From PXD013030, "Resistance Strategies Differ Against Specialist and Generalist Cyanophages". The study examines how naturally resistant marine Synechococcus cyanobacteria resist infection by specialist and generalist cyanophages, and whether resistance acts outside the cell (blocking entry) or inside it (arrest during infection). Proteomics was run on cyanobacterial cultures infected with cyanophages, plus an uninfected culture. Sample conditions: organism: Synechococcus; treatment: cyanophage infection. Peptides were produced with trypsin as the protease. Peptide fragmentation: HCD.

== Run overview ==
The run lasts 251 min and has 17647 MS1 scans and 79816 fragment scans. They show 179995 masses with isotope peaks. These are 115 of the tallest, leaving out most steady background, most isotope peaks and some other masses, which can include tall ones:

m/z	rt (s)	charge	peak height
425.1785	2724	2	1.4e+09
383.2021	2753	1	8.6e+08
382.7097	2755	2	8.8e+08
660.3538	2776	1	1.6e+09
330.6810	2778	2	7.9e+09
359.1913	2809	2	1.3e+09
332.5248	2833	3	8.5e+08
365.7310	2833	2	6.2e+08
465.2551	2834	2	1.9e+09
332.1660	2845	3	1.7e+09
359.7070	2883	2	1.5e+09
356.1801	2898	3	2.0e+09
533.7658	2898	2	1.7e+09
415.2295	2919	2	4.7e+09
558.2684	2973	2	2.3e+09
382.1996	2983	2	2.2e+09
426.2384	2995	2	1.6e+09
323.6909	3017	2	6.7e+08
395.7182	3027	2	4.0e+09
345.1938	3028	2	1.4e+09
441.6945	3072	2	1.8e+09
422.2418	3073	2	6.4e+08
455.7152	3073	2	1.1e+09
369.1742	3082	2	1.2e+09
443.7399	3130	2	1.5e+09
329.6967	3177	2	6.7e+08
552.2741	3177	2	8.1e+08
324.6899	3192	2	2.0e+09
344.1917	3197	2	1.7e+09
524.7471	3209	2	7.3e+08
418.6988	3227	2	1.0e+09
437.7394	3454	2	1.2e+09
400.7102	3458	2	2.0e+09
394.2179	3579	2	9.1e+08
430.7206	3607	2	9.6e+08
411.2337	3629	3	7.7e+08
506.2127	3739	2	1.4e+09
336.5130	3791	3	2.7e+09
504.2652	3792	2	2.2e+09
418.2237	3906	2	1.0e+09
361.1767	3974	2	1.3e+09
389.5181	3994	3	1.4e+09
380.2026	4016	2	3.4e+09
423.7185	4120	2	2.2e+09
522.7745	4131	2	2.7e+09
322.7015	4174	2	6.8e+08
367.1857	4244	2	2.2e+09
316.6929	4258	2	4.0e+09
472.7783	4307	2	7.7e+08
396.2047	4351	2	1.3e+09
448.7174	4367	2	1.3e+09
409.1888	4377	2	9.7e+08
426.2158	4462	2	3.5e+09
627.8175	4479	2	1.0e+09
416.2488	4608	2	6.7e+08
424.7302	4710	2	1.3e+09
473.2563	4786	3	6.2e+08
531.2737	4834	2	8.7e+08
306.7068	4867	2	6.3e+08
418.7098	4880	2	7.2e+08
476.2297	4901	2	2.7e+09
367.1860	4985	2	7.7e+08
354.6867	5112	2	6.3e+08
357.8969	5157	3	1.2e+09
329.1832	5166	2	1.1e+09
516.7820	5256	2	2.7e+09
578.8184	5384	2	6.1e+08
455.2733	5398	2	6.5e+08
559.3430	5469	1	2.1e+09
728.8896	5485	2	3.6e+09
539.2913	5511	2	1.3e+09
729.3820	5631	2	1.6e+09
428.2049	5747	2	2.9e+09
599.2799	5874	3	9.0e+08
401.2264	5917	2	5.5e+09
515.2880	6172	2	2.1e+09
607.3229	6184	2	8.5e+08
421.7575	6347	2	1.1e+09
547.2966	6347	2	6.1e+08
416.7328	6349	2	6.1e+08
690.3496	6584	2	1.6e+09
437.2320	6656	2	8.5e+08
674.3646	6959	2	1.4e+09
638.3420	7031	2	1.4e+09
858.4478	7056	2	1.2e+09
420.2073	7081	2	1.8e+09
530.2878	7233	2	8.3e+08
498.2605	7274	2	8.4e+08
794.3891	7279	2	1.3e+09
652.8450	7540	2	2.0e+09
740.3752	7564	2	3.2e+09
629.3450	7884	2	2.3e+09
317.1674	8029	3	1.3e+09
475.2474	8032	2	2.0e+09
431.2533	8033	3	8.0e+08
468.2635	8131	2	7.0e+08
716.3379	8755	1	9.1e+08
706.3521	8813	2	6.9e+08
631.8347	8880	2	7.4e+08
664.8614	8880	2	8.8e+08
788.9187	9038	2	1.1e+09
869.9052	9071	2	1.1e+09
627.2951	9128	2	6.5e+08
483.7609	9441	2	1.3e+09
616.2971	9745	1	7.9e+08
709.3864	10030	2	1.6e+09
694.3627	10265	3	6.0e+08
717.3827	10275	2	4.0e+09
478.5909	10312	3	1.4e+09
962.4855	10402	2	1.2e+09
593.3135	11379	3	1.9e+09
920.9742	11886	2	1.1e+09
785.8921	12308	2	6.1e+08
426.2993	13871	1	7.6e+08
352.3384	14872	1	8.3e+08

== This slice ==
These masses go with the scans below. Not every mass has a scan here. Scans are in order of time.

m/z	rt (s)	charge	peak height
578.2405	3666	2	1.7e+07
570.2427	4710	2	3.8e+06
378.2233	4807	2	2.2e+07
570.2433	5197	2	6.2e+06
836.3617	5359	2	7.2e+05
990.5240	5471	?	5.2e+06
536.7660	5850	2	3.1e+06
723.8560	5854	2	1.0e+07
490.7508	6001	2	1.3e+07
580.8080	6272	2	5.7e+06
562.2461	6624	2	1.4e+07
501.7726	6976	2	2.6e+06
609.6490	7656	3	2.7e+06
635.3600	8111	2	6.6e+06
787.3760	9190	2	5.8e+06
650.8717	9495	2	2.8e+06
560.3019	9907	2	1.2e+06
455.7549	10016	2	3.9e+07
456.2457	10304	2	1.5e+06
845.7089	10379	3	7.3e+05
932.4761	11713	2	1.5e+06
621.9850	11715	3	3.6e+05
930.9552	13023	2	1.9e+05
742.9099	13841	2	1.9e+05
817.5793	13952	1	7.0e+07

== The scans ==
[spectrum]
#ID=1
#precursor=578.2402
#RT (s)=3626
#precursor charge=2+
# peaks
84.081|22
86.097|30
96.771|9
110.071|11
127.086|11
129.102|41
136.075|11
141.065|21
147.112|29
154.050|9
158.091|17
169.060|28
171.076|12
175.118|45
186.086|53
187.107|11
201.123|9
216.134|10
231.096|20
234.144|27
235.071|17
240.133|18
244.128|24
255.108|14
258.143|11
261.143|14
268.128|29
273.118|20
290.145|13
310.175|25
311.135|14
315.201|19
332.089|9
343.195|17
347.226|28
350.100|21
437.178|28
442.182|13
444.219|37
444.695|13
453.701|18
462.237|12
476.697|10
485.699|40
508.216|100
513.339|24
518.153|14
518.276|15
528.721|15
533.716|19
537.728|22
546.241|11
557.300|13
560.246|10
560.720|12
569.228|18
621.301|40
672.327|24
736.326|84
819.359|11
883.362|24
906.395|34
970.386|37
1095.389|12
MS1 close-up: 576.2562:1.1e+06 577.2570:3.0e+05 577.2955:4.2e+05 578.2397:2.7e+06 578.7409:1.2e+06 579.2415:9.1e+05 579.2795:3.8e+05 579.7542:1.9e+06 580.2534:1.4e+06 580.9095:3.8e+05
Ions assigned:
ion	m/z
y4	508.22
y6	736.33
b2	186.09
y1	175.12
y5	621.30
y8++	485.70
y4-CH4SO	444.22
y8	970.39
y8-CH4SO	906.40
L/I immonium	86.10
b2-NH3	169.06
y3	437.18
y7	883.36
y6-CH4SO	672.33
internal SM[Oxidation]D	350.10
b3	273.12
y9-H2O++	533.72
y8-CH4SO++	453.70
internal SM[Oxidation]	235.07
a2	158.09
b3-H2O	255.11
b5-NH3	518.15
y5-CH4SO	557.30
y2	290.15
y7++	442.18
parent-CH4SO++	546.24
y7-CH4SO	819.36
y8-H2O++	476.70
internal SM[Oxidation]D-H2O	332.09
Best match: ANSM[Oxidation]DIAM[Oxidation]DR
Confidence: secure

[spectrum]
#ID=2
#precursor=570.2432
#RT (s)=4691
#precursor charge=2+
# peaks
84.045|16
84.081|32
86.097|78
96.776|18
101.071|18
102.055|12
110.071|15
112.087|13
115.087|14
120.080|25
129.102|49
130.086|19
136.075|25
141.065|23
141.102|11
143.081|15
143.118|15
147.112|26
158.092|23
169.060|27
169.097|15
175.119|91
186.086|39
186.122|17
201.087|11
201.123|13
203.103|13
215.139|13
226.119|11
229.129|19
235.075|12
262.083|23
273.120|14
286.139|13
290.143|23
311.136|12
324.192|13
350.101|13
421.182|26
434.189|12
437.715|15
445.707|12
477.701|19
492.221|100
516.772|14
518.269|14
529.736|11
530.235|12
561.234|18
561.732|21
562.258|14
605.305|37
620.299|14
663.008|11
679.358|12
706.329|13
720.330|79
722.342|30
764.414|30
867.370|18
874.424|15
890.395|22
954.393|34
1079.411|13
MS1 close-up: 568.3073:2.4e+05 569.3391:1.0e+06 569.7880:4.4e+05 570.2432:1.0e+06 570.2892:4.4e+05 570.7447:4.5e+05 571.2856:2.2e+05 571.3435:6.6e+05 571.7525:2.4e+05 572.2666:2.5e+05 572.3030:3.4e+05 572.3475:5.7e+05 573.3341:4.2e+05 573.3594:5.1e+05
Compared with scan 1, this peptide measures about 15.99 Da lighter. Shared peaks include that scan's b2, b3, y1 and y2. Moved by the same mass: that scan's y3 to 421.18, y4 to 492.22, y5 to 605.31, y6 to 720.33, y7 to 867.37.
Ions assigned:
ion	m/z
y4	492.22
y1	175.12
y6	720.33
L/I immonium	86.10
b2	186.09
y5	605.31
y8	954.39
b2-NH3	169.06
y3	421.18
a2	158.09
y2	290.14
y8-CH4SO	890.40
parent-NH3++	561.73
y8++	477.70
y7	867.37
parent-H2O++	561.23
b3	273.12
R-NH3 immonium	112.09
internal SM[Oxidation]D	350.10
internal SM[Oxidation]	235.08
y7++	434.19
y8-CH4SO++	445.71
Best match: ANSM[Oxidation]DIAMDR
Confidence: secure

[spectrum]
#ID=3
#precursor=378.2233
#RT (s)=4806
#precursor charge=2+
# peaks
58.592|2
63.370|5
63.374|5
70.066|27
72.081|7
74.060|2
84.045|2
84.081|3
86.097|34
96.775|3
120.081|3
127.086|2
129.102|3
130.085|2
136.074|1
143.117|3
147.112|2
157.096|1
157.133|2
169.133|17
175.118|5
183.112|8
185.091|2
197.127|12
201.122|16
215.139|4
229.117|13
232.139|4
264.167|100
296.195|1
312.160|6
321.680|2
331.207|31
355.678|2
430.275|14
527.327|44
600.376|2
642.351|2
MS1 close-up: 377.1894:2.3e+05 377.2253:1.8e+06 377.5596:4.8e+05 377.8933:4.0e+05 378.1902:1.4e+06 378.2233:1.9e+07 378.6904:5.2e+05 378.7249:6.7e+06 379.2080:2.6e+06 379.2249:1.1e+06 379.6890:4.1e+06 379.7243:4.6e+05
Ions assigned:
ion	m/z
y5++	264.17
y5	527.33
L/I immonium	86.10
y3	331.21
P immonium	70.07
internal PV-CO	169.13
a2	201.12
y4	430.28
b2	229.12
internal PV	197.13
V immonium	72.08
y1	175.12
y2	232.14
internal VG-CO	129.10
y6	642.35
y6++	321.68
internal VG	157.10
internal PVV	296.20
Best match: LDPVVGR
Confidence: probable

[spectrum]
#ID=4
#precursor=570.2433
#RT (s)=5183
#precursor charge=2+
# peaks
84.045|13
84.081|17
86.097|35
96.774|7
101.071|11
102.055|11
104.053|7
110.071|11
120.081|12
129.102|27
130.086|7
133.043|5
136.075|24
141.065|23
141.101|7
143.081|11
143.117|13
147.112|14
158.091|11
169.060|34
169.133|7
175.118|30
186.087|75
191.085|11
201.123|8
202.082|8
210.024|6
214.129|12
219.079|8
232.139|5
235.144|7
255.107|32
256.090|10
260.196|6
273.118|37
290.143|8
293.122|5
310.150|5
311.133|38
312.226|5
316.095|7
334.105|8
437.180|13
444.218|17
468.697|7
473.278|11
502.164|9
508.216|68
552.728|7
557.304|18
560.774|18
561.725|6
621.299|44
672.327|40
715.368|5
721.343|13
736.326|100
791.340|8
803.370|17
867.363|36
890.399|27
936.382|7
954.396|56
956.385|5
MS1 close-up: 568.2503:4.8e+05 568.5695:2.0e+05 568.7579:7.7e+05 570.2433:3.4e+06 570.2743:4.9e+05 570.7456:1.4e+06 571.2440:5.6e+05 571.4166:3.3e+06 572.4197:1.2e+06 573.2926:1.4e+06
Same precursor as scan 2, but 8 min later. A modification may sit on another residue here, which would move the fragments between the two sites. The peaks in common include scan 2's b2, b3, y1, y2, y7 and y8.
Ions assigned:
ion	m/z
y6	736.33
b2	186.09
y4	508.22
y8	954.40
y5	621.30
y6-CH4SO	672.33
b3	273.12
y7	867.36
L/I immonium	86.10
b2-NH3	169.06
b3-H2O	255.11
y1	175.12
y8-CH4SO	890.40
y5-CH4SO	557.30
y4-CH4SO	444.22
y7-CH4SO	803.37
y3	437.18
a2	158.09
internal SM-CO	191.09
b3-NH3	256.09
internal SMD	334.11
y2	290.14
internal SM	219.08
internal NS	202.08
M immonium	104.05
internal SMD-H2O	316.10
y8-H2O++	468.70
y8-H2O	936.38
parent-NH3++	561.73
Best match: ANSMDIAM[Oxidation]DR
Confidence: secure

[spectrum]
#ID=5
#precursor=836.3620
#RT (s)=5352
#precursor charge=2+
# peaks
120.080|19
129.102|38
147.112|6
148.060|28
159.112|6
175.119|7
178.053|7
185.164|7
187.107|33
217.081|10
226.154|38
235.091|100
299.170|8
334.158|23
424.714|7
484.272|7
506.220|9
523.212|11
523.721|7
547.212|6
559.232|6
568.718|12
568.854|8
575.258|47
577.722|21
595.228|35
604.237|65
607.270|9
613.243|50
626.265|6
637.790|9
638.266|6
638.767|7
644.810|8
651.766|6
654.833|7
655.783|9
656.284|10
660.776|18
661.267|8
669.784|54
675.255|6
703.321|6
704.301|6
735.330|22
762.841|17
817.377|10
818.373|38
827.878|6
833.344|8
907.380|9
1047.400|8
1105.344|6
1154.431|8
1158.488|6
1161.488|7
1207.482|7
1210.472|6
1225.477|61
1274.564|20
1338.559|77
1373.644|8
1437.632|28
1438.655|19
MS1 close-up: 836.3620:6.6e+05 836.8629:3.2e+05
Ions assigned:
ion	m/z
y2	235.09
b12	1338.56
b11-H2O++	604.24
b11	1225.48
b12++	669.78
b11++	613.24
internal VS	187.11
b13	1437.63
y1	148.06
y3	334.16
b6	735.33
b10++	577.72
b12-CH4SO	1274.56
b12-H2O++	660.78
b14++	762.84
b10-H2O++	568.72
y2-H2O	217.08
b8	907.38
b5	607.27
b4	506.22
b10	1154.43
b12-NH3++	661.27
internal VS-CO	159.11
Best match: KM[Oxidation]ETTQGDC[Carbamidomethyl]SALVSE
Confidence: secure

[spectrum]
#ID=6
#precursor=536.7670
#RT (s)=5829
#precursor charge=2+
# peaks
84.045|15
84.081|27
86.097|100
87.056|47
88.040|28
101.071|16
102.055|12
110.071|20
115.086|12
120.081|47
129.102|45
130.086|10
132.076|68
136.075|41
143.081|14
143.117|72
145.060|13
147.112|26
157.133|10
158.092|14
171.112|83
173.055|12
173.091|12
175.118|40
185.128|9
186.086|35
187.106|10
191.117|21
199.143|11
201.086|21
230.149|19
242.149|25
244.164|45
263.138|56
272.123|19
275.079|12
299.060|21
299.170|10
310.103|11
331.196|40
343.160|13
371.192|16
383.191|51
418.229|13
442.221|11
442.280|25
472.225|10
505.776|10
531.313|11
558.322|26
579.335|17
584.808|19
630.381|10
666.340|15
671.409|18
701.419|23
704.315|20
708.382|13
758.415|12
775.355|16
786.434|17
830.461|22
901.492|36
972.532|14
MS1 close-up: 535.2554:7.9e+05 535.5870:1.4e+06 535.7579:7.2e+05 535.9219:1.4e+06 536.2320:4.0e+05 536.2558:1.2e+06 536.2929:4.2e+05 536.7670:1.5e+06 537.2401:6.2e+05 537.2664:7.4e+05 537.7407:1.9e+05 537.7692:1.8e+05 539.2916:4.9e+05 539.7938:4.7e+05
Ions assigned:
ion	m/z
L/I immonium	86.10
N immonium	87.06
y2	244.16
y1-H2O	129.10
y3	331.20
a1	88.04
K-NH3 immonium	84.08
y5	558.32
y1	147.11
y6	671.41
y7	786.43
a2	145.06
internal NDL	343.16
b2	173.06
y1-NH3	130.09
Best match: DGNDLNLSPK
Confidence: secure

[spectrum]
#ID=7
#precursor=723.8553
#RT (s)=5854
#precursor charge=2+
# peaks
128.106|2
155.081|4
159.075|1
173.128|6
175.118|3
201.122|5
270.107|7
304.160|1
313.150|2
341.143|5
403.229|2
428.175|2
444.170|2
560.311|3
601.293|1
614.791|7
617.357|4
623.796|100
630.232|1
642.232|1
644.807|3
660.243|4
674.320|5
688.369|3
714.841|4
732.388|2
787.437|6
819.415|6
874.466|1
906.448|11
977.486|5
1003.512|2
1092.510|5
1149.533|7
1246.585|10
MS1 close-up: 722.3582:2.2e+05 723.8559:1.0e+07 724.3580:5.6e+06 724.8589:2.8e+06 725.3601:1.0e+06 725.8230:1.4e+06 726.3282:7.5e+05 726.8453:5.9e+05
Ions assigned: -
Best match: unknown

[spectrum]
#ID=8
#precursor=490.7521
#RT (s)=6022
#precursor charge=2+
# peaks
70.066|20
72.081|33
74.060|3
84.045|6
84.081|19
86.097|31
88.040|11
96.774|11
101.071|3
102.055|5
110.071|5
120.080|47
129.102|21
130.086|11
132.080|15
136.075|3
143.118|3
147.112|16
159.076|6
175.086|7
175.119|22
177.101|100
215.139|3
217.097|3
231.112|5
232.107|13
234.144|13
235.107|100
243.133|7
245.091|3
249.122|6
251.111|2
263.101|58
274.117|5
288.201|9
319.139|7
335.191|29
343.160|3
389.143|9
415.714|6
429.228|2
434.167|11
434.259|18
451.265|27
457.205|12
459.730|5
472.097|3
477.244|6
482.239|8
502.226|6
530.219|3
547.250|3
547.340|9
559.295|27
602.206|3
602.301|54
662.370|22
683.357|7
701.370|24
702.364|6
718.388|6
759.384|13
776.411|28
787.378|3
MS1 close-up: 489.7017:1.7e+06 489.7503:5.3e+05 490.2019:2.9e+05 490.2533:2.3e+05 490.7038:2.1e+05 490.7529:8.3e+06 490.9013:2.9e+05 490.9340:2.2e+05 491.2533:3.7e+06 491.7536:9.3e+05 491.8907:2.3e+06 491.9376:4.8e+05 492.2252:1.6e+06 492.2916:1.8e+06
Ions assigned:
ion	m/z
a1	177.10
F immonium	120.08
V immonium	72.08
L/I immonium	86.10
y3	335.19
y7	776.41
y6	662.37
y1-H2O	129.10
K-NH3 immonium	84.08
y4	434.26
y1	147.11
y2	234.14
y7-NH3	759.38
b3	434.17
y1-NH3	130.09
D immonium	88.04
y5	547.34
parent-NH3++	482.24
b2	319.14
T immonium	74.06
internal NDL	343.16
b4-NH3	530.22
b4	547.25
Best match: [Carbamidomethyl]-FNDLVTSK
Confidence: probable

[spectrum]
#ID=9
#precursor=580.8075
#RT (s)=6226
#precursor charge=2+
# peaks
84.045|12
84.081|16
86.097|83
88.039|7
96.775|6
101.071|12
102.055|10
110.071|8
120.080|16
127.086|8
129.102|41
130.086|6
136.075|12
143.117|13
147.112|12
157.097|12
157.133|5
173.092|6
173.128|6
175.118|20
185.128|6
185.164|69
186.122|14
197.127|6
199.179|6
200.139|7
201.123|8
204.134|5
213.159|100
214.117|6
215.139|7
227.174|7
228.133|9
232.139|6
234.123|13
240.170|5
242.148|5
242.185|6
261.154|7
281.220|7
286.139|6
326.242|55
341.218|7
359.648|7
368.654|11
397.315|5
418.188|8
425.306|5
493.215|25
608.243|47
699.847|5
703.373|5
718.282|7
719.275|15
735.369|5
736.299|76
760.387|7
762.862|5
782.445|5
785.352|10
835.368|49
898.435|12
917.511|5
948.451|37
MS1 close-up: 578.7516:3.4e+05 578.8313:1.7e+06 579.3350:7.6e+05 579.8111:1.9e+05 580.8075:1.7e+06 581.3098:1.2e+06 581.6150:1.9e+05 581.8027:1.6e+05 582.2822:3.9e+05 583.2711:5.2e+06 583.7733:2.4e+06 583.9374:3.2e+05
Ions assigned:
ion	m/z
b2	213.16
L/I immonium	86.10
y6	736.30
a2	185.16
b3	326.24
y7	835.37
y5	608.24
y8	948.45
y4	493.22
y1	175.12
y6-NH3	719.28
Q immonium	101.07
Q-NH3 immonium	84.05
y6++	368.65
internal VQ	228.13
y7++	418.19
internal VQ-CO	200.14
y6-H2O++	359.65
internal LVQ	341.22
internal LL	227.17
internal LL-CO	199.18
a4	397.32
b4	425.31
Best match: VLLVQN[Deamidated]GTC[Carbamidomethyl]R
Confidence: secure

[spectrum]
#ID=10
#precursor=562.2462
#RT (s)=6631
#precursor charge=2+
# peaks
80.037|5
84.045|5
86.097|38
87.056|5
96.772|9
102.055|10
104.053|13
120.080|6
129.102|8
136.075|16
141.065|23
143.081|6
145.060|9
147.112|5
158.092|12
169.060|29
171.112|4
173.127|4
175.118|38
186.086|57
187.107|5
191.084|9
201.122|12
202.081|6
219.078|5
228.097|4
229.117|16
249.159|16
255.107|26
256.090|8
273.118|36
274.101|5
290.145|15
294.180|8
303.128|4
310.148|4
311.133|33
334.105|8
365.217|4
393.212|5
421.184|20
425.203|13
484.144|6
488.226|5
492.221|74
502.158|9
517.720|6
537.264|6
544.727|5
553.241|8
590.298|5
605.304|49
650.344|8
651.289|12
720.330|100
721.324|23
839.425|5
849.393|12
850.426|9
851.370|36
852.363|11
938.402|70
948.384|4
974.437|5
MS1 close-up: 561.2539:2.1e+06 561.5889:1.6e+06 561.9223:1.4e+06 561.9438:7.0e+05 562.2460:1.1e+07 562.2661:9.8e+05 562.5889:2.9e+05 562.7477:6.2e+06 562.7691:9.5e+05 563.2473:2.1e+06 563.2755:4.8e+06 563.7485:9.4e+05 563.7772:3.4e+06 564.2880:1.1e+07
Against scan 2, this peptide measures about 15.99 Da lighter. The peaks in common include scan 2's b2, b3, y1, y2, y3, y4, y5 and y6. Shifted by that mass: scan 2's y7 to 851.37, y8 to 938.40.
Ions assigned:
ion	m/z
y6	720.33
y4	492.22
y8	938.40
b2	186.09
y5	605.30
L/I immonium	86.10
y1	175.12
b3	273.12
y7	851.37
b2-NH3	169.06
b3-H2O	255.11
y3	421.18
internal DI	229.12
y2	290.15
M immonium	104.05
a2	158.09
internal DI-CO	201.12
internal SM-CO	191.08
b5-NH3	502.16
parent-H2O++	553.24
b3-NH3	256.09
internal SMD	334.11
internal NS	202.08
y9-H2O++	517.72
internal SM	219.08
N immonium	87.06
Best match: ANSMDIAMDR
Confidence: secure

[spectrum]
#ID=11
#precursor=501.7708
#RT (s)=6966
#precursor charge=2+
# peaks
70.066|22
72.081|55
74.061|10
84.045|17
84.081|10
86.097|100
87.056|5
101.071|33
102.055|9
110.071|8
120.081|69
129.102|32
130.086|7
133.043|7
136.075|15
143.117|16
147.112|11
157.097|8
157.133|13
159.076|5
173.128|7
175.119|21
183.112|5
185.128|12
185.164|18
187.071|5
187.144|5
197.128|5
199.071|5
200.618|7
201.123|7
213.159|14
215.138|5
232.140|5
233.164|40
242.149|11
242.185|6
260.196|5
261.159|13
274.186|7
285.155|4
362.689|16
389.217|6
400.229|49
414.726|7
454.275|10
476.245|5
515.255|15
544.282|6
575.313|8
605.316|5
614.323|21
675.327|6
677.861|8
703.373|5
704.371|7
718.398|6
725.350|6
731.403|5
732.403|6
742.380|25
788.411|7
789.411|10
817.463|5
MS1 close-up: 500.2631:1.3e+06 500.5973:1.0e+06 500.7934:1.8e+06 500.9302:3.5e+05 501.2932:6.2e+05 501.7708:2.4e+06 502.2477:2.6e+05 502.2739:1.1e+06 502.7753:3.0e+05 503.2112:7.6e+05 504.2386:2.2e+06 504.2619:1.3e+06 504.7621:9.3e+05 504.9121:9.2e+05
Ions assigned:
ion	m/z
L/I immonium	86.10
F immonium	120.08
V immonium	72.08
y4	400.23
a2	233.16
Q immonium	101.07
y7	742.38
P immonium	70.07
y6	614.32
y1	175.12
Q-NH3 immonium	84.05
y7-H2O++	362.69
y5	515.26
b2	261.16
internal LQ	242.15
y4++	200.62
b3	389.22
y7-NH3	725.35
y2	232.14
Best match: FLQVDPAGR
Confidence: secure

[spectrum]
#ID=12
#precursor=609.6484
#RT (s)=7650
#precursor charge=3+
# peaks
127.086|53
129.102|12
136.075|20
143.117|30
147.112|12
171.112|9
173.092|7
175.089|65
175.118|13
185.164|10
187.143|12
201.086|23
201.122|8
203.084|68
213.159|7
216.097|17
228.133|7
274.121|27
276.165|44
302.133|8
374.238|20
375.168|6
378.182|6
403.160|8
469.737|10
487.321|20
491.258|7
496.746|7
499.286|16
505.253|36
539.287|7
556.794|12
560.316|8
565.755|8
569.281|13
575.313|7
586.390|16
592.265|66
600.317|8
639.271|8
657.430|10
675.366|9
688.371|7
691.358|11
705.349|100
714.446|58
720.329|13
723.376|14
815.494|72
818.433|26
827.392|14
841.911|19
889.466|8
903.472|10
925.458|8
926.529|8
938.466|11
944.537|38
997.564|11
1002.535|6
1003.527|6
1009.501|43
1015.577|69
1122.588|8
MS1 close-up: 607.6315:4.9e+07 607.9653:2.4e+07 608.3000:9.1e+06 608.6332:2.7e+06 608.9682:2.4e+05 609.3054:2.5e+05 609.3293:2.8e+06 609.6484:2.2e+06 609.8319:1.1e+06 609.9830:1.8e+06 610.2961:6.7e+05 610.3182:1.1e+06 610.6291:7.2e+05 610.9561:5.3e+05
Ions assigned:
ion	m/z
y6	705.35
y5	592.27
y2	276.17
b10	1009.50
b10++	505.25
y7	818.43
b7	723.38
y1	175.12
b9	938.47
b9++	469.74
y8	889.47
b11	1122.59
y11-H2O++	600.32
b2	201.12
b10-NH3++	496.75
Best match: SLHSQGITNAIISNDTR
Confidence: secure

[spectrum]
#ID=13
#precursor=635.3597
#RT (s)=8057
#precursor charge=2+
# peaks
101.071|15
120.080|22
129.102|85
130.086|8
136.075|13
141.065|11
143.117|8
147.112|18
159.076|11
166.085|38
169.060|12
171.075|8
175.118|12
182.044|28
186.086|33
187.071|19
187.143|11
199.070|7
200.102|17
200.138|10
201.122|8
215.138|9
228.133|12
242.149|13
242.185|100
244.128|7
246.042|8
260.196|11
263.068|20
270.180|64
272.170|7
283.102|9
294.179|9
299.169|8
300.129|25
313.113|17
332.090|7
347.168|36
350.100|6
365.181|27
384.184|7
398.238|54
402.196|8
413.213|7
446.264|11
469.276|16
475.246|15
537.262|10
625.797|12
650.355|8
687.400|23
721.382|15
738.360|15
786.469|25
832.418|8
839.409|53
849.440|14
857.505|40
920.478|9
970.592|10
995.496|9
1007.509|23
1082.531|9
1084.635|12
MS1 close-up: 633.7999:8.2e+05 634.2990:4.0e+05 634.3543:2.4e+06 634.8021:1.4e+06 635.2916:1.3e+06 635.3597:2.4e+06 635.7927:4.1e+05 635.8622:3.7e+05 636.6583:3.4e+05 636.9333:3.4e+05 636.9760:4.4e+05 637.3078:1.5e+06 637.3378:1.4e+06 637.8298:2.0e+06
Ions assigned:
ion	m/z
y1-H2O	129.10
y8	857.51
b2	186.09
y7	786.47
b3	300.13
y6	687.40
y1	147.11
Q immonium	101.07
b2-NH3	169.06
y10	1084.64
y4	446.26
y2-H2O	200.14
y9	970.59
b3-NH3	283.10
y1-NH3	130.09
y2-NH3	201.12
b4	413.21
Best match: GQNLAVLQVEAK
Confidence: secure

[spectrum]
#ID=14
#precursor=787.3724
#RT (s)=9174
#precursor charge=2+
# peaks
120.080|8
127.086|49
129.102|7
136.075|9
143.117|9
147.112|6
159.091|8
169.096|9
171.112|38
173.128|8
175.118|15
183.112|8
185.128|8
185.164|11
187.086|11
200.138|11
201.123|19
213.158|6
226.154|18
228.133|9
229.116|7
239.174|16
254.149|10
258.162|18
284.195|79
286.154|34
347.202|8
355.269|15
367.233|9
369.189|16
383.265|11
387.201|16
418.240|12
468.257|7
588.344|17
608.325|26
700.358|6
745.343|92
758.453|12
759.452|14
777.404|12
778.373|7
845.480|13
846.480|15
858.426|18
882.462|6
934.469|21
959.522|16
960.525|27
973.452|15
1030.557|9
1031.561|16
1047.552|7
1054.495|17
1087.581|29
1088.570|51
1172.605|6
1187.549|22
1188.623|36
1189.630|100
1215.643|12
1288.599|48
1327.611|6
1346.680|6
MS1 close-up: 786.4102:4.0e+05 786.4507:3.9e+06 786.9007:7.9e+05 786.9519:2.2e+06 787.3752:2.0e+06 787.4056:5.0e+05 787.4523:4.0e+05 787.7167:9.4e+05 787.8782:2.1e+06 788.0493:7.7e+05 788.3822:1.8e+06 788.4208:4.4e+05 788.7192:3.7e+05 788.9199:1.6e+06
Ions assigned:
ion	m/z
y6	745.34
y11	1288.60
b2	286.15
y10	1187.55
y7	858.43
a2	258.16
b3-H2O	369.19
b3	387.20
y1	175.12
y8	973.45
W immonium	159.09
b4-H2O	468.26
parent-H2O++	778.37
Best match: VWTVDDIPSQEER
Confidence: probable
Probable second peptide in the scan: VALVTGANSGLGLATAR, charge 2, m/z 785.95; its peaks: b2 171.11, b3 284.20, y3 347.20, b4 383.27, y4 418.24, y6 588.34, y8 758.45, y9 845.48, y10 959.52, y11 1030.56, y12 1087.58, y13 1188.62

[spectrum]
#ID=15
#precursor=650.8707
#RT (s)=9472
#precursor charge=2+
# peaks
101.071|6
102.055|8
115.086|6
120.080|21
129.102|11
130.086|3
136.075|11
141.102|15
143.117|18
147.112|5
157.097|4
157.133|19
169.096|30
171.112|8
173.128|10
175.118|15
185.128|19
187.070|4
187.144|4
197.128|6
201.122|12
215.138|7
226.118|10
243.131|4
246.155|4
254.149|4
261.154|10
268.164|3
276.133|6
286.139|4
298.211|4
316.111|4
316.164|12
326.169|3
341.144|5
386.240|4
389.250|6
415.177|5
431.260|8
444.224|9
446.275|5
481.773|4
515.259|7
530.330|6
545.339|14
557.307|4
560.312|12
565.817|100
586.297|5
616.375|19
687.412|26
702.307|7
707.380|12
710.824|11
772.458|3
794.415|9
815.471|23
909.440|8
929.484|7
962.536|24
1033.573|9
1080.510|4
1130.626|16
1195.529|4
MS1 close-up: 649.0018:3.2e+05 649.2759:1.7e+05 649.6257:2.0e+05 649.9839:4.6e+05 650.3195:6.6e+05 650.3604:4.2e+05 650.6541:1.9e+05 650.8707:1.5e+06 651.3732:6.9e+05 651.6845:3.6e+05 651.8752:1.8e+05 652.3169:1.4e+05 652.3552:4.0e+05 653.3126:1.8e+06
Ions assigned:
ion	m/z
y11++	565.82
internal PA	169.10
y7	687.41
y9	962.54
y8	815.47
F immonium	120.08
y6	616.38
a2	143.12
y11	1130.63
y1	175.12
internal PA-CO	141.10
y5	545.34
internal VT	201.12
internal PAF	316.16
internal GV-CO	129.10
internal VT-CO	173.13
y10	1033.57
internal PAFQ	444.22
b2	171.11
internal PAFQA	515.26
internal TL	215.14
internal VP	197.13
Q immonium	101.07
internal FQ	276.13
y3	389.25
internal PAFQAA	586.30
y9++	481.77
internal GV	157.10
y11-NH3++	557.31
internal TL-CO	187.14
b3	268.16
Best match: AVPAFQAAGVTLR
Confidence: secure

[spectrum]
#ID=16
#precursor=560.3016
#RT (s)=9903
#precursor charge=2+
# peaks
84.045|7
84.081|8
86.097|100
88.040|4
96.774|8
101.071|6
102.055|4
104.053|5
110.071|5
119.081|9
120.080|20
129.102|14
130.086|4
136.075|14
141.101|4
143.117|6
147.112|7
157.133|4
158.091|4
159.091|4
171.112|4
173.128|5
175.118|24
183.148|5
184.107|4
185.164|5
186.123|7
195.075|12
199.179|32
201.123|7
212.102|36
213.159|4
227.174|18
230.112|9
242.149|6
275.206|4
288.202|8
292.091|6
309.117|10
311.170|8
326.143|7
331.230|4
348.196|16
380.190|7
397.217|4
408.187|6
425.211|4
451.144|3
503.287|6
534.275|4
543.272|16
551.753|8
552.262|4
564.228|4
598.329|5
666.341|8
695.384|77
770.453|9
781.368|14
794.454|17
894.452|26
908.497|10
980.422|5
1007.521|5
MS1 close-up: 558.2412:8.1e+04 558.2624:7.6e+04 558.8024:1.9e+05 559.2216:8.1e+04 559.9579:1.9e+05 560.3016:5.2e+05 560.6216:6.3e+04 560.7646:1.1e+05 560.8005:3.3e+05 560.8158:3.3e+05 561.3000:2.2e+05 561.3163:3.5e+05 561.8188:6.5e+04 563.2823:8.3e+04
Ions assigned:
ion	m/z
L/I immonium	86.10
y5	695.38
b2	212.10
y1	175.12
F immonium	120.08
y6	794.45
y5++	348.20
Y immonium	136.08
b2-NH3	195.08
b3-NH3	309.12
y7	908.50
internal PNV	311.17
y2	288.20
b3	326.14
b4-NH3	408.19
y4	598.33
a2	184.11
b4	425.21
a4	397.22
y1-NH3	158.09
Best match: NPNVPYFLR
Confidence: secure

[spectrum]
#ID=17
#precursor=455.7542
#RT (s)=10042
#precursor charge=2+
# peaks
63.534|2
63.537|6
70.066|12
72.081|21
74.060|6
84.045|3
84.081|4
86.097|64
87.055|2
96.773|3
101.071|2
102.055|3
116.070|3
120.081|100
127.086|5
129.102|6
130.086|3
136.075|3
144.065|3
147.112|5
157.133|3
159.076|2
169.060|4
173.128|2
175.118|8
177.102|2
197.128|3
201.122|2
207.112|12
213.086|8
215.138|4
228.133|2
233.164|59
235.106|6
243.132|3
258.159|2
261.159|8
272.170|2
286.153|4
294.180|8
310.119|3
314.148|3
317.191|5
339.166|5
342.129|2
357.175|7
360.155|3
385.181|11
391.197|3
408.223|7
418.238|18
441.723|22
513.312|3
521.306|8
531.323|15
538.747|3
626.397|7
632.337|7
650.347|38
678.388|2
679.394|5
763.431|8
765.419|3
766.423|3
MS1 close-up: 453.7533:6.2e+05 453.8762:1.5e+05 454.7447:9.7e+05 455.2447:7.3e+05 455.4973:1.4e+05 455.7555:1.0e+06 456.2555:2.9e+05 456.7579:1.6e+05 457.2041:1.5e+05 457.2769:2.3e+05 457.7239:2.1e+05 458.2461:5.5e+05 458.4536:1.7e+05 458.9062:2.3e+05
Ions assigned:
ion	m/z
F immonium	120.08
L/I immonium	86.10
a2	233.16
y5	650.35
y2	294.18
y6	763.43
b2	261.16
y4	521.31
y5-H2O	632.34
y3	408.22
internal ELN	357.18
y1-H2O	129.10
y1	147.11
internal ELN-H2O	339.17
internal IE-CO	215.14
K-NH3 immonium	84.08
internal IE	243.13
E-H2O immonium	84.05
y3-NH3	391.20
y1-NH3	130.09
E immonium	102.06
internal LN	228.13
N immonium	87.06
Best match: FIELNFK
Confidence: secure

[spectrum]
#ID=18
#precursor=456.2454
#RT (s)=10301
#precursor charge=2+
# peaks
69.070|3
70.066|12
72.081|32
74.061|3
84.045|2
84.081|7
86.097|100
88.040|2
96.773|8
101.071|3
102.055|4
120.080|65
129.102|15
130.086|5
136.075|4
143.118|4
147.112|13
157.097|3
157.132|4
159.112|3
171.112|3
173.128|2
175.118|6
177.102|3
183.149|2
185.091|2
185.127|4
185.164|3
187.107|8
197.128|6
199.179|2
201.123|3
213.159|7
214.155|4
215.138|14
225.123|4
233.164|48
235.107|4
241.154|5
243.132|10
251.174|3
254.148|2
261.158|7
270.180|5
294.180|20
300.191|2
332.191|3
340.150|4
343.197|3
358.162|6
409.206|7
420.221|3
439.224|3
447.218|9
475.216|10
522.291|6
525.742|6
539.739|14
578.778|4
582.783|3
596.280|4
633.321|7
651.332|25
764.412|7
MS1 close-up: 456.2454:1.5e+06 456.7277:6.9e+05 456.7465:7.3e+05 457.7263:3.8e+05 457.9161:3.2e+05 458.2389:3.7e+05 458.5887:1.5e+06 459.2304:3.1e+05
Relative to scan 17, this peptide measures about 0.98 Da heavier. The peaks in common include scan 17's b2, y1 and y2. Moved by the same mass: scan 17's y3 to 409.21, y4 to 522.29, y5 to 651.33, y6 to 764.41.
Ions assigned:
ion	m/z
L/I immonium	86.10
F immonium	120.08
a2	233.16
y5	651.33
y2	294.18
y1-H2O	129.10
internal IE-CO	215.14
y1	147.11
internal IE	243.13
K-NH3 immonium	84.08
y5-H2O	633.32
b2	261.16
y3	409.21
y6	764.41
y4	522.29
internal ELN[Deamidated]	358.16
y1-NH3	130.09
internal IE-H2O	225.12
internal ELN[Deamidated]-H2O	340.15
E immonium	102.06
E-H2O immonium	84.05
Best match: FIELN[Deamidated]FK
Confidence: secure

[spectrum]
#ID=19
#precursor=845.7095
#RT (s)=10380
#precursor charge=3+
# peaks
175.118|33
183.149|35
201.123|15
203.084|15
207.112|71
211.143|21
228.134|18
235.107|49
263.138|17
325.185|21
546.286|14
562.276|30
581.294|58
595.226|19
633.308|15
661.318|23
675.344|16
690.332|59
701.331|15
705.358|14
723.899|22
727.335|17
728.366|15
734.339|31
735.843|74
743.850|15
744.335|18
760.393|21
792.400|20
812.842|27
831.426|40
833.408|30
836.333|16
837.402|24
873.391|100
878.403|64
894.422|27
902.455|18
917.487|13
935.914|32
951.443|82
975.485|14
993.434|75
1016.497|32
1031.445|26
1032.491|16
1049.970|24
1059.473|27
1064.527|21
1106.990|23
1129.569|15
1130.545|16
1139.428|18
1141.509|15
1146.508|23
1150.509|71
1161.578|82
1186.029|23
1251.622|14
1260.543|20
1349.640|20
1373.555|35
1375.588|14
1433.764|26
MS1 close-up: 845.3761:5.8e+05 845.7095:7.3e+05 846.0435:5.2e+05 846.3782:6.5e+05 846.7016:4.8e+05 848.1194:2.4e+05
Ions assigned:
ion	m/z
y12	1161.58
y10	951.44
y20++	993.43
a2	207.11
y23++	1150.51
y18++	878.40
y7	690.33
y12++	581.29
b2	235.11
internal PL-CO	183.15
y1	175.12
y19++	935.91
y5	562.28
y9	894.42
y8	837.40
y21++	1049.97
y22++	1106.99
y24++	1186.03
internal PLGG	325.19
y11	1064.53
internal PL	211.14
y14	1349.64
internal NL	228.13
b8	836.33
y15++	743.85
y23-H2O++	1141.51
y6	633.31
Best match: YASNLDDGPDHGMPLGGFGAGC[Carbamidomethyl]LGR with an M+1 precursor
Confidence: secure

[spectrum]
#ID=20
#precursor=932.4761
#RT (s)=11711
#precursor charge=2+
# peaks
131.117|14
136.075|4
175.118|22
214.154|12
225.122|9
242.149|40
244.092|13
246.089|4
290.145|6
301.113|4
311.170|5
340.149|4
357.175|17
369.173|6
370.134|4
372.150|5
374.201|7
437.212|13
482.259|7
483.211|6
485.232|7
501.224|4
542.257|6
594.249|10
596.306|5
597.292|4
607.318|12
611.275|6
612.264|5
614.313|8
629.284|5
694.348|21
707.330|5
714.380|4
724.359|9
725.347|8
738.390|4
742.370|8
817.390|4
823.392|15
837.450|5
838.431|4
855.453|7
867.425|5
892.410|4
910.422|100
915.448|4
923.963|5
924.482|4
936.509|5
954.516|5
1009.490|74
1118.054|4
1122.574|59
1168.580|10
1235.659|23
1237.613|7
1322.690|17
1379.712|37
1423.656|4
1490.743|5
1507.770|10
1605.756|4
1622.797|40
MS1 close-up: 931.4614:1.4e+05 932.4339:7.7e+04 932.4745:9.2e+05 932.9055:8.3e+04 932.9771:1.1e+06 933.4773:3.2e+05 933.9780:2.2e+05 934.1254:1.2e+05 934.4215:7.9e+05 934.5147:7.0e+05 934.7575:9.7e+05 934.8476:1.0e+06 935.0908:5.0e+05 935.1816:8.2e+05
Ions assigned:
ion	m/z
y8	910.42
y9	1009.49
y10	1122.57
b2	242.15
y15	1622.80
y13	1379.71
y11	1235.66
y1	175.12
y6	694.35
b3	357.18
y12	1322.69
y7	823.39
y3	437.21
internal QD	244.09
y5	607.32
a2	214.15
y14	1507.77
b7-H2O	724.36
b2-NH3	225.12
b7	742.37
b7-NH3	725.35
b8	855.45
b4	485.23
b5	542.26
y2	290.15
b6-H2O	611.28
parent-NH3++	923.96
y14-NH3	1490.74
b6	629.28
b9	954.52
b6-NH3	612.26
y16-NH3++	867.43
b9-H2O	936.51
internal QDQ	372.15
b8-H2O	837.45
internal DQG	301.11
b8-NH3	838.43
y15-NH3	1605.76
y8-H2O	892.41
a7	714.38
b3-NH3	340.15
Best match: LQDQGSLLVSESGLFDR
Confidence: secure

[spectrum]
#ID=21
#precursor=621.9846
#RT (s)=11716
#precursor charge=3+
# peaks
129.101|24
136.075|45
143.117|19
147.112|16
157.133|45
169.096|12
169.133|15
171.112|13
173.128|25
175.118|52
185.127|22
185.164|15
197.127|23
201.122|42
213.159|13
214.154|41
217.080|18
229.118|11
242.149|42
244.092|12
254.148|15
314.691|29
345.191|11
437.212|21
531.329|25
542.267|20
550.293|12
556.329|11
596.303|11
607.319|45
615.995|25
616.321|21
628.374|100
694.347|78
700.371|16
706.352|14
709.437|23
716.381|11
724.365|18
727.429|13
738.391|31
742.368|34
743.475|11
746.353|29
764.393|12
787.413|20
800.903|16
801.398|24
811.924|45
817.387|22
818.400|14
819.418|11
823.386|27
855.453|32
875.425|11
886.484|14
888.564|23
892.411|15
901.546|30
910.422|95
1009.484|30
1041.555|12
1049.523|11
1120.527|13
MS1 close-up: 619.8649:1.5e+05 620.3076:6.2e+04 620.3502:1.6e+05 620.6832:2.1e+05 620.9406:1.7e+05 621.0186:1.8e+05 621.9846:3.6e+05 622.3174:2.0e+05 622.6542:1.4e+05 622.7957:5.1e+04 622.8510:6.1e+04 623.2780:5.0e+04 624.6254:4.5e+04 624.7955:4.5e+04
Same neutral mass as scan 20, at another charge and at about the same time. Shared peaks include scan 20's b8, y1, y3, y5, y6, y7, y8 and y9.
Ions assigned:
ion	m/z
y8	910.42
y6	694.35
y1	175.12
y5	607.32
b2	242.15
a2	214.15
b7	742.37
b8	855.45
y9	1009.48
y7	823.39
y3	437.21
b7-H2O	724.37
y8-H2O	892.41
y4	550.29
b10	1041.56
Best match: LQDQGSLLVSESGLFDR
Confidence: secure

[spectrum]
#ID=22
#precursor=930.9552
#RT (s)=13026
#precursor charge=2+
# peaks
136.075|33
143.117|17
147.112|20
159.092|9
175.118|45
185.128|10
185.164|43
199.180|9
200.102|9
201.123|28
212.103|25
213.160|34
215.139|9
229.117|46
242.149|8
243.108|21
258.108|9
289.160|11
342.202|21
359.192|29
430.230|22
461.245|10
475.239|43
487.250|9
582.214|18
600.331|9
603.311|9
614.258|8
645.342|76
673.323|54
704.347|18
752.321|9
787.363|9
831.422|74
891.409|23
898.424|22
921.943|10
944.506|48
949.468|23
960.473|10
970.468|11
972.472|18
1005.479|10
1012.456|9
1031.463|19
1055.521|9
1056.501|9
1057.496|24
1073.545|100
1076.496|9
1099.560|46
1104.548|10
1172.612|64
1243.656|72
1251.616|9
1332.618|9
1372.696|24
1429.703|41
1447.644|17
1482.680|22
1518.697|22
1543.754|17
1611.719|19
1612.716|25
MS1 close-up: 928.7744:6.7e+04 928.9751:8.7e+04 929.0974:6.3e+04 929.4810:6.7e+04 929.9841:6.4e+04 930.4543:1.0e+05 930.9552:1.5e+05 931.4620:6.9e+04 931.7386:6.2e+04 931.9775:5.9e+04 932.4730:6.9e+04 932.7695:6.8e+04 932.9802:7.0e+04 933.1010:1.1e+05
Ions assigned:
ion	m/z
y8	1073.55
y5	645.34
y6	831.42
y10	1243.66
y9	1172.61
y7	944.51
internal VE	229.12
y1	175.12
y3	475.24
y12	1429.70
internal VE-CO	201.12
b3-H2O	212.10
y11	1372.70
internal VEL	342.20
y13	1543.75
y2	289.16
parent-NH3++	921.94
W immonium	159.09
b9	787.36
b11-NH3	1012.46
internal GEA	258.11
Best match: GTASNGEAVELWGLWNR with an M+1 precursor
Confidence: secure

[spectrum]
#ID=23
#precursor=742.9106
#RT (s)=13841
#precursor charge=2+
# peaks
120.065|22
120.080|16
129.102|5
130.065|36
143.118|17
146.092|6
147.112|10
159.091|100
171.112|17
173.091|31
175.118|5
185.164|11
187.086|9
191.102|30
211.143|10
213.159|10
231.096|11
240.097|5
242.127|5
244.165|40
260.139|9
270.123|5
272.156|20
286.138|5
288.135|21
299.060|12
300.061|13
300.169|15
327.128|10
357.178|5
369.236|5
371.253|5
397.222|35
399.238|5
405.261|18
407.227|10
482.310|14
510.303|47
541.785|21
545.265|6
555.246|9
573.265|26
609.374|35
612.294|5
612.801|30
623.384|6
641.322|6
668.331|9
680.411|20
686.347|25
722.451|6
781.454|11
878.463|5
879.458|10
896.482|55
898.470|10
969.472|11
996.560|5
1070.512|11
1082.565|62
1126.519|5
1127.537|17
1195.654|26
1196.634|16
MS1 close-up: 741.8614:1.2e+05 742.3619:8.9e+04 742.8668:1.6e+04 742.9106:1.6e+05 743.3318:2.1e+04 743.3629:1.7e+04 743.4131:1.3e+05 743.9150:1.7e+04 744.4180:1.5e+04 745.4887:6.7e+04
Ions assigned:
ion	m/z
W immonium	159.09
b9	1082.57
b8	896.48
internal LPLW	510.30
internal PLWLV	609.37
internal PLW	397.22
y2-H2O	173.09
y2	191.10
b5	573.27
b10	1195.65
b6	686.35
y1	120.07
b2	288.14
y3-H2O	272.16
internal PLWLVA	680.41
internal VA	171.11
internal VA-CO	143.12
internal LW	300.17
internal VL-CO	185.16
y7-H2O	781.45
internal TE	231.10
internal VL	213.16
internal LP	211.14
a2	260.14
b6-H2O	668.33
b2-H2O	270.12
internal WLV	399.24
internal EGV	286.14
Best match: WTEGVLPLWLVAT
Confidence: secure

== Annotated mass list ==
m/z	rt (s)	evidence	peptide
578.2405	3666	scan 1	ANSM[Oxidation]DIAM[Oxidation]DR
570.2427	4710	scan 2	ANSM[Oxidation]DIAMDR
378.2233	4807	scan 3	LDPVVGR
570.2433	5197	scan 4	ANSMDIAM[Oxidation]DR
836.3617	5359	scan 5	KM[Oxidation]ETTQGDC[Carbamidomethyl]SALVSE
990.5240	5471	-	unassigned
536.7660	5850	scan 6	DGNDLNLSPK
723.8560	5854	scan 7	unassigned
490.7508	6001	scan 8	[Carbamidomethyl]-FNDLVTSK
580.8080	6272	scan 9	VLLVQN[Deamidated]GTC[Carbamidomethyl]R
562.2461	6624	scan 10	ANSMDIAMDR
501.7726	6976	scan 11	FLQVDPAGR
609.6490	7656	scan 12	SLHSQGITNAIISNDTR
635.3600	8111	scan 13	GQNLAVLQVEAK
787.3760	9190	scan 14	VWTVDDIPSQEER
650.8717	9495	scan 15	AVPAFQAAGVTLR
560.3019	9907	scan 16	NPNVPYFLR
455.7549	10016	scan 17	FIELNFK
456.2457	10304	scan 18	FIELN[Deamidated]FK
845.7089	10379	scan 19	YASNLDDGPDHGMPLGGFGAGC[Carbamidomethyl]LGR with an M+1 precursor
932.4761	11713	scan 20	LQDQGSLLVSESGLFDR
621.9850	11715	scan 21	LQDQGSLLVSESGLFDR
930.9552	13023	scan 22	GTASNGEAVELWGLWNR with an M+1 precursor
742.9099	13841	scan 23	WTEGVLPLWLVAT
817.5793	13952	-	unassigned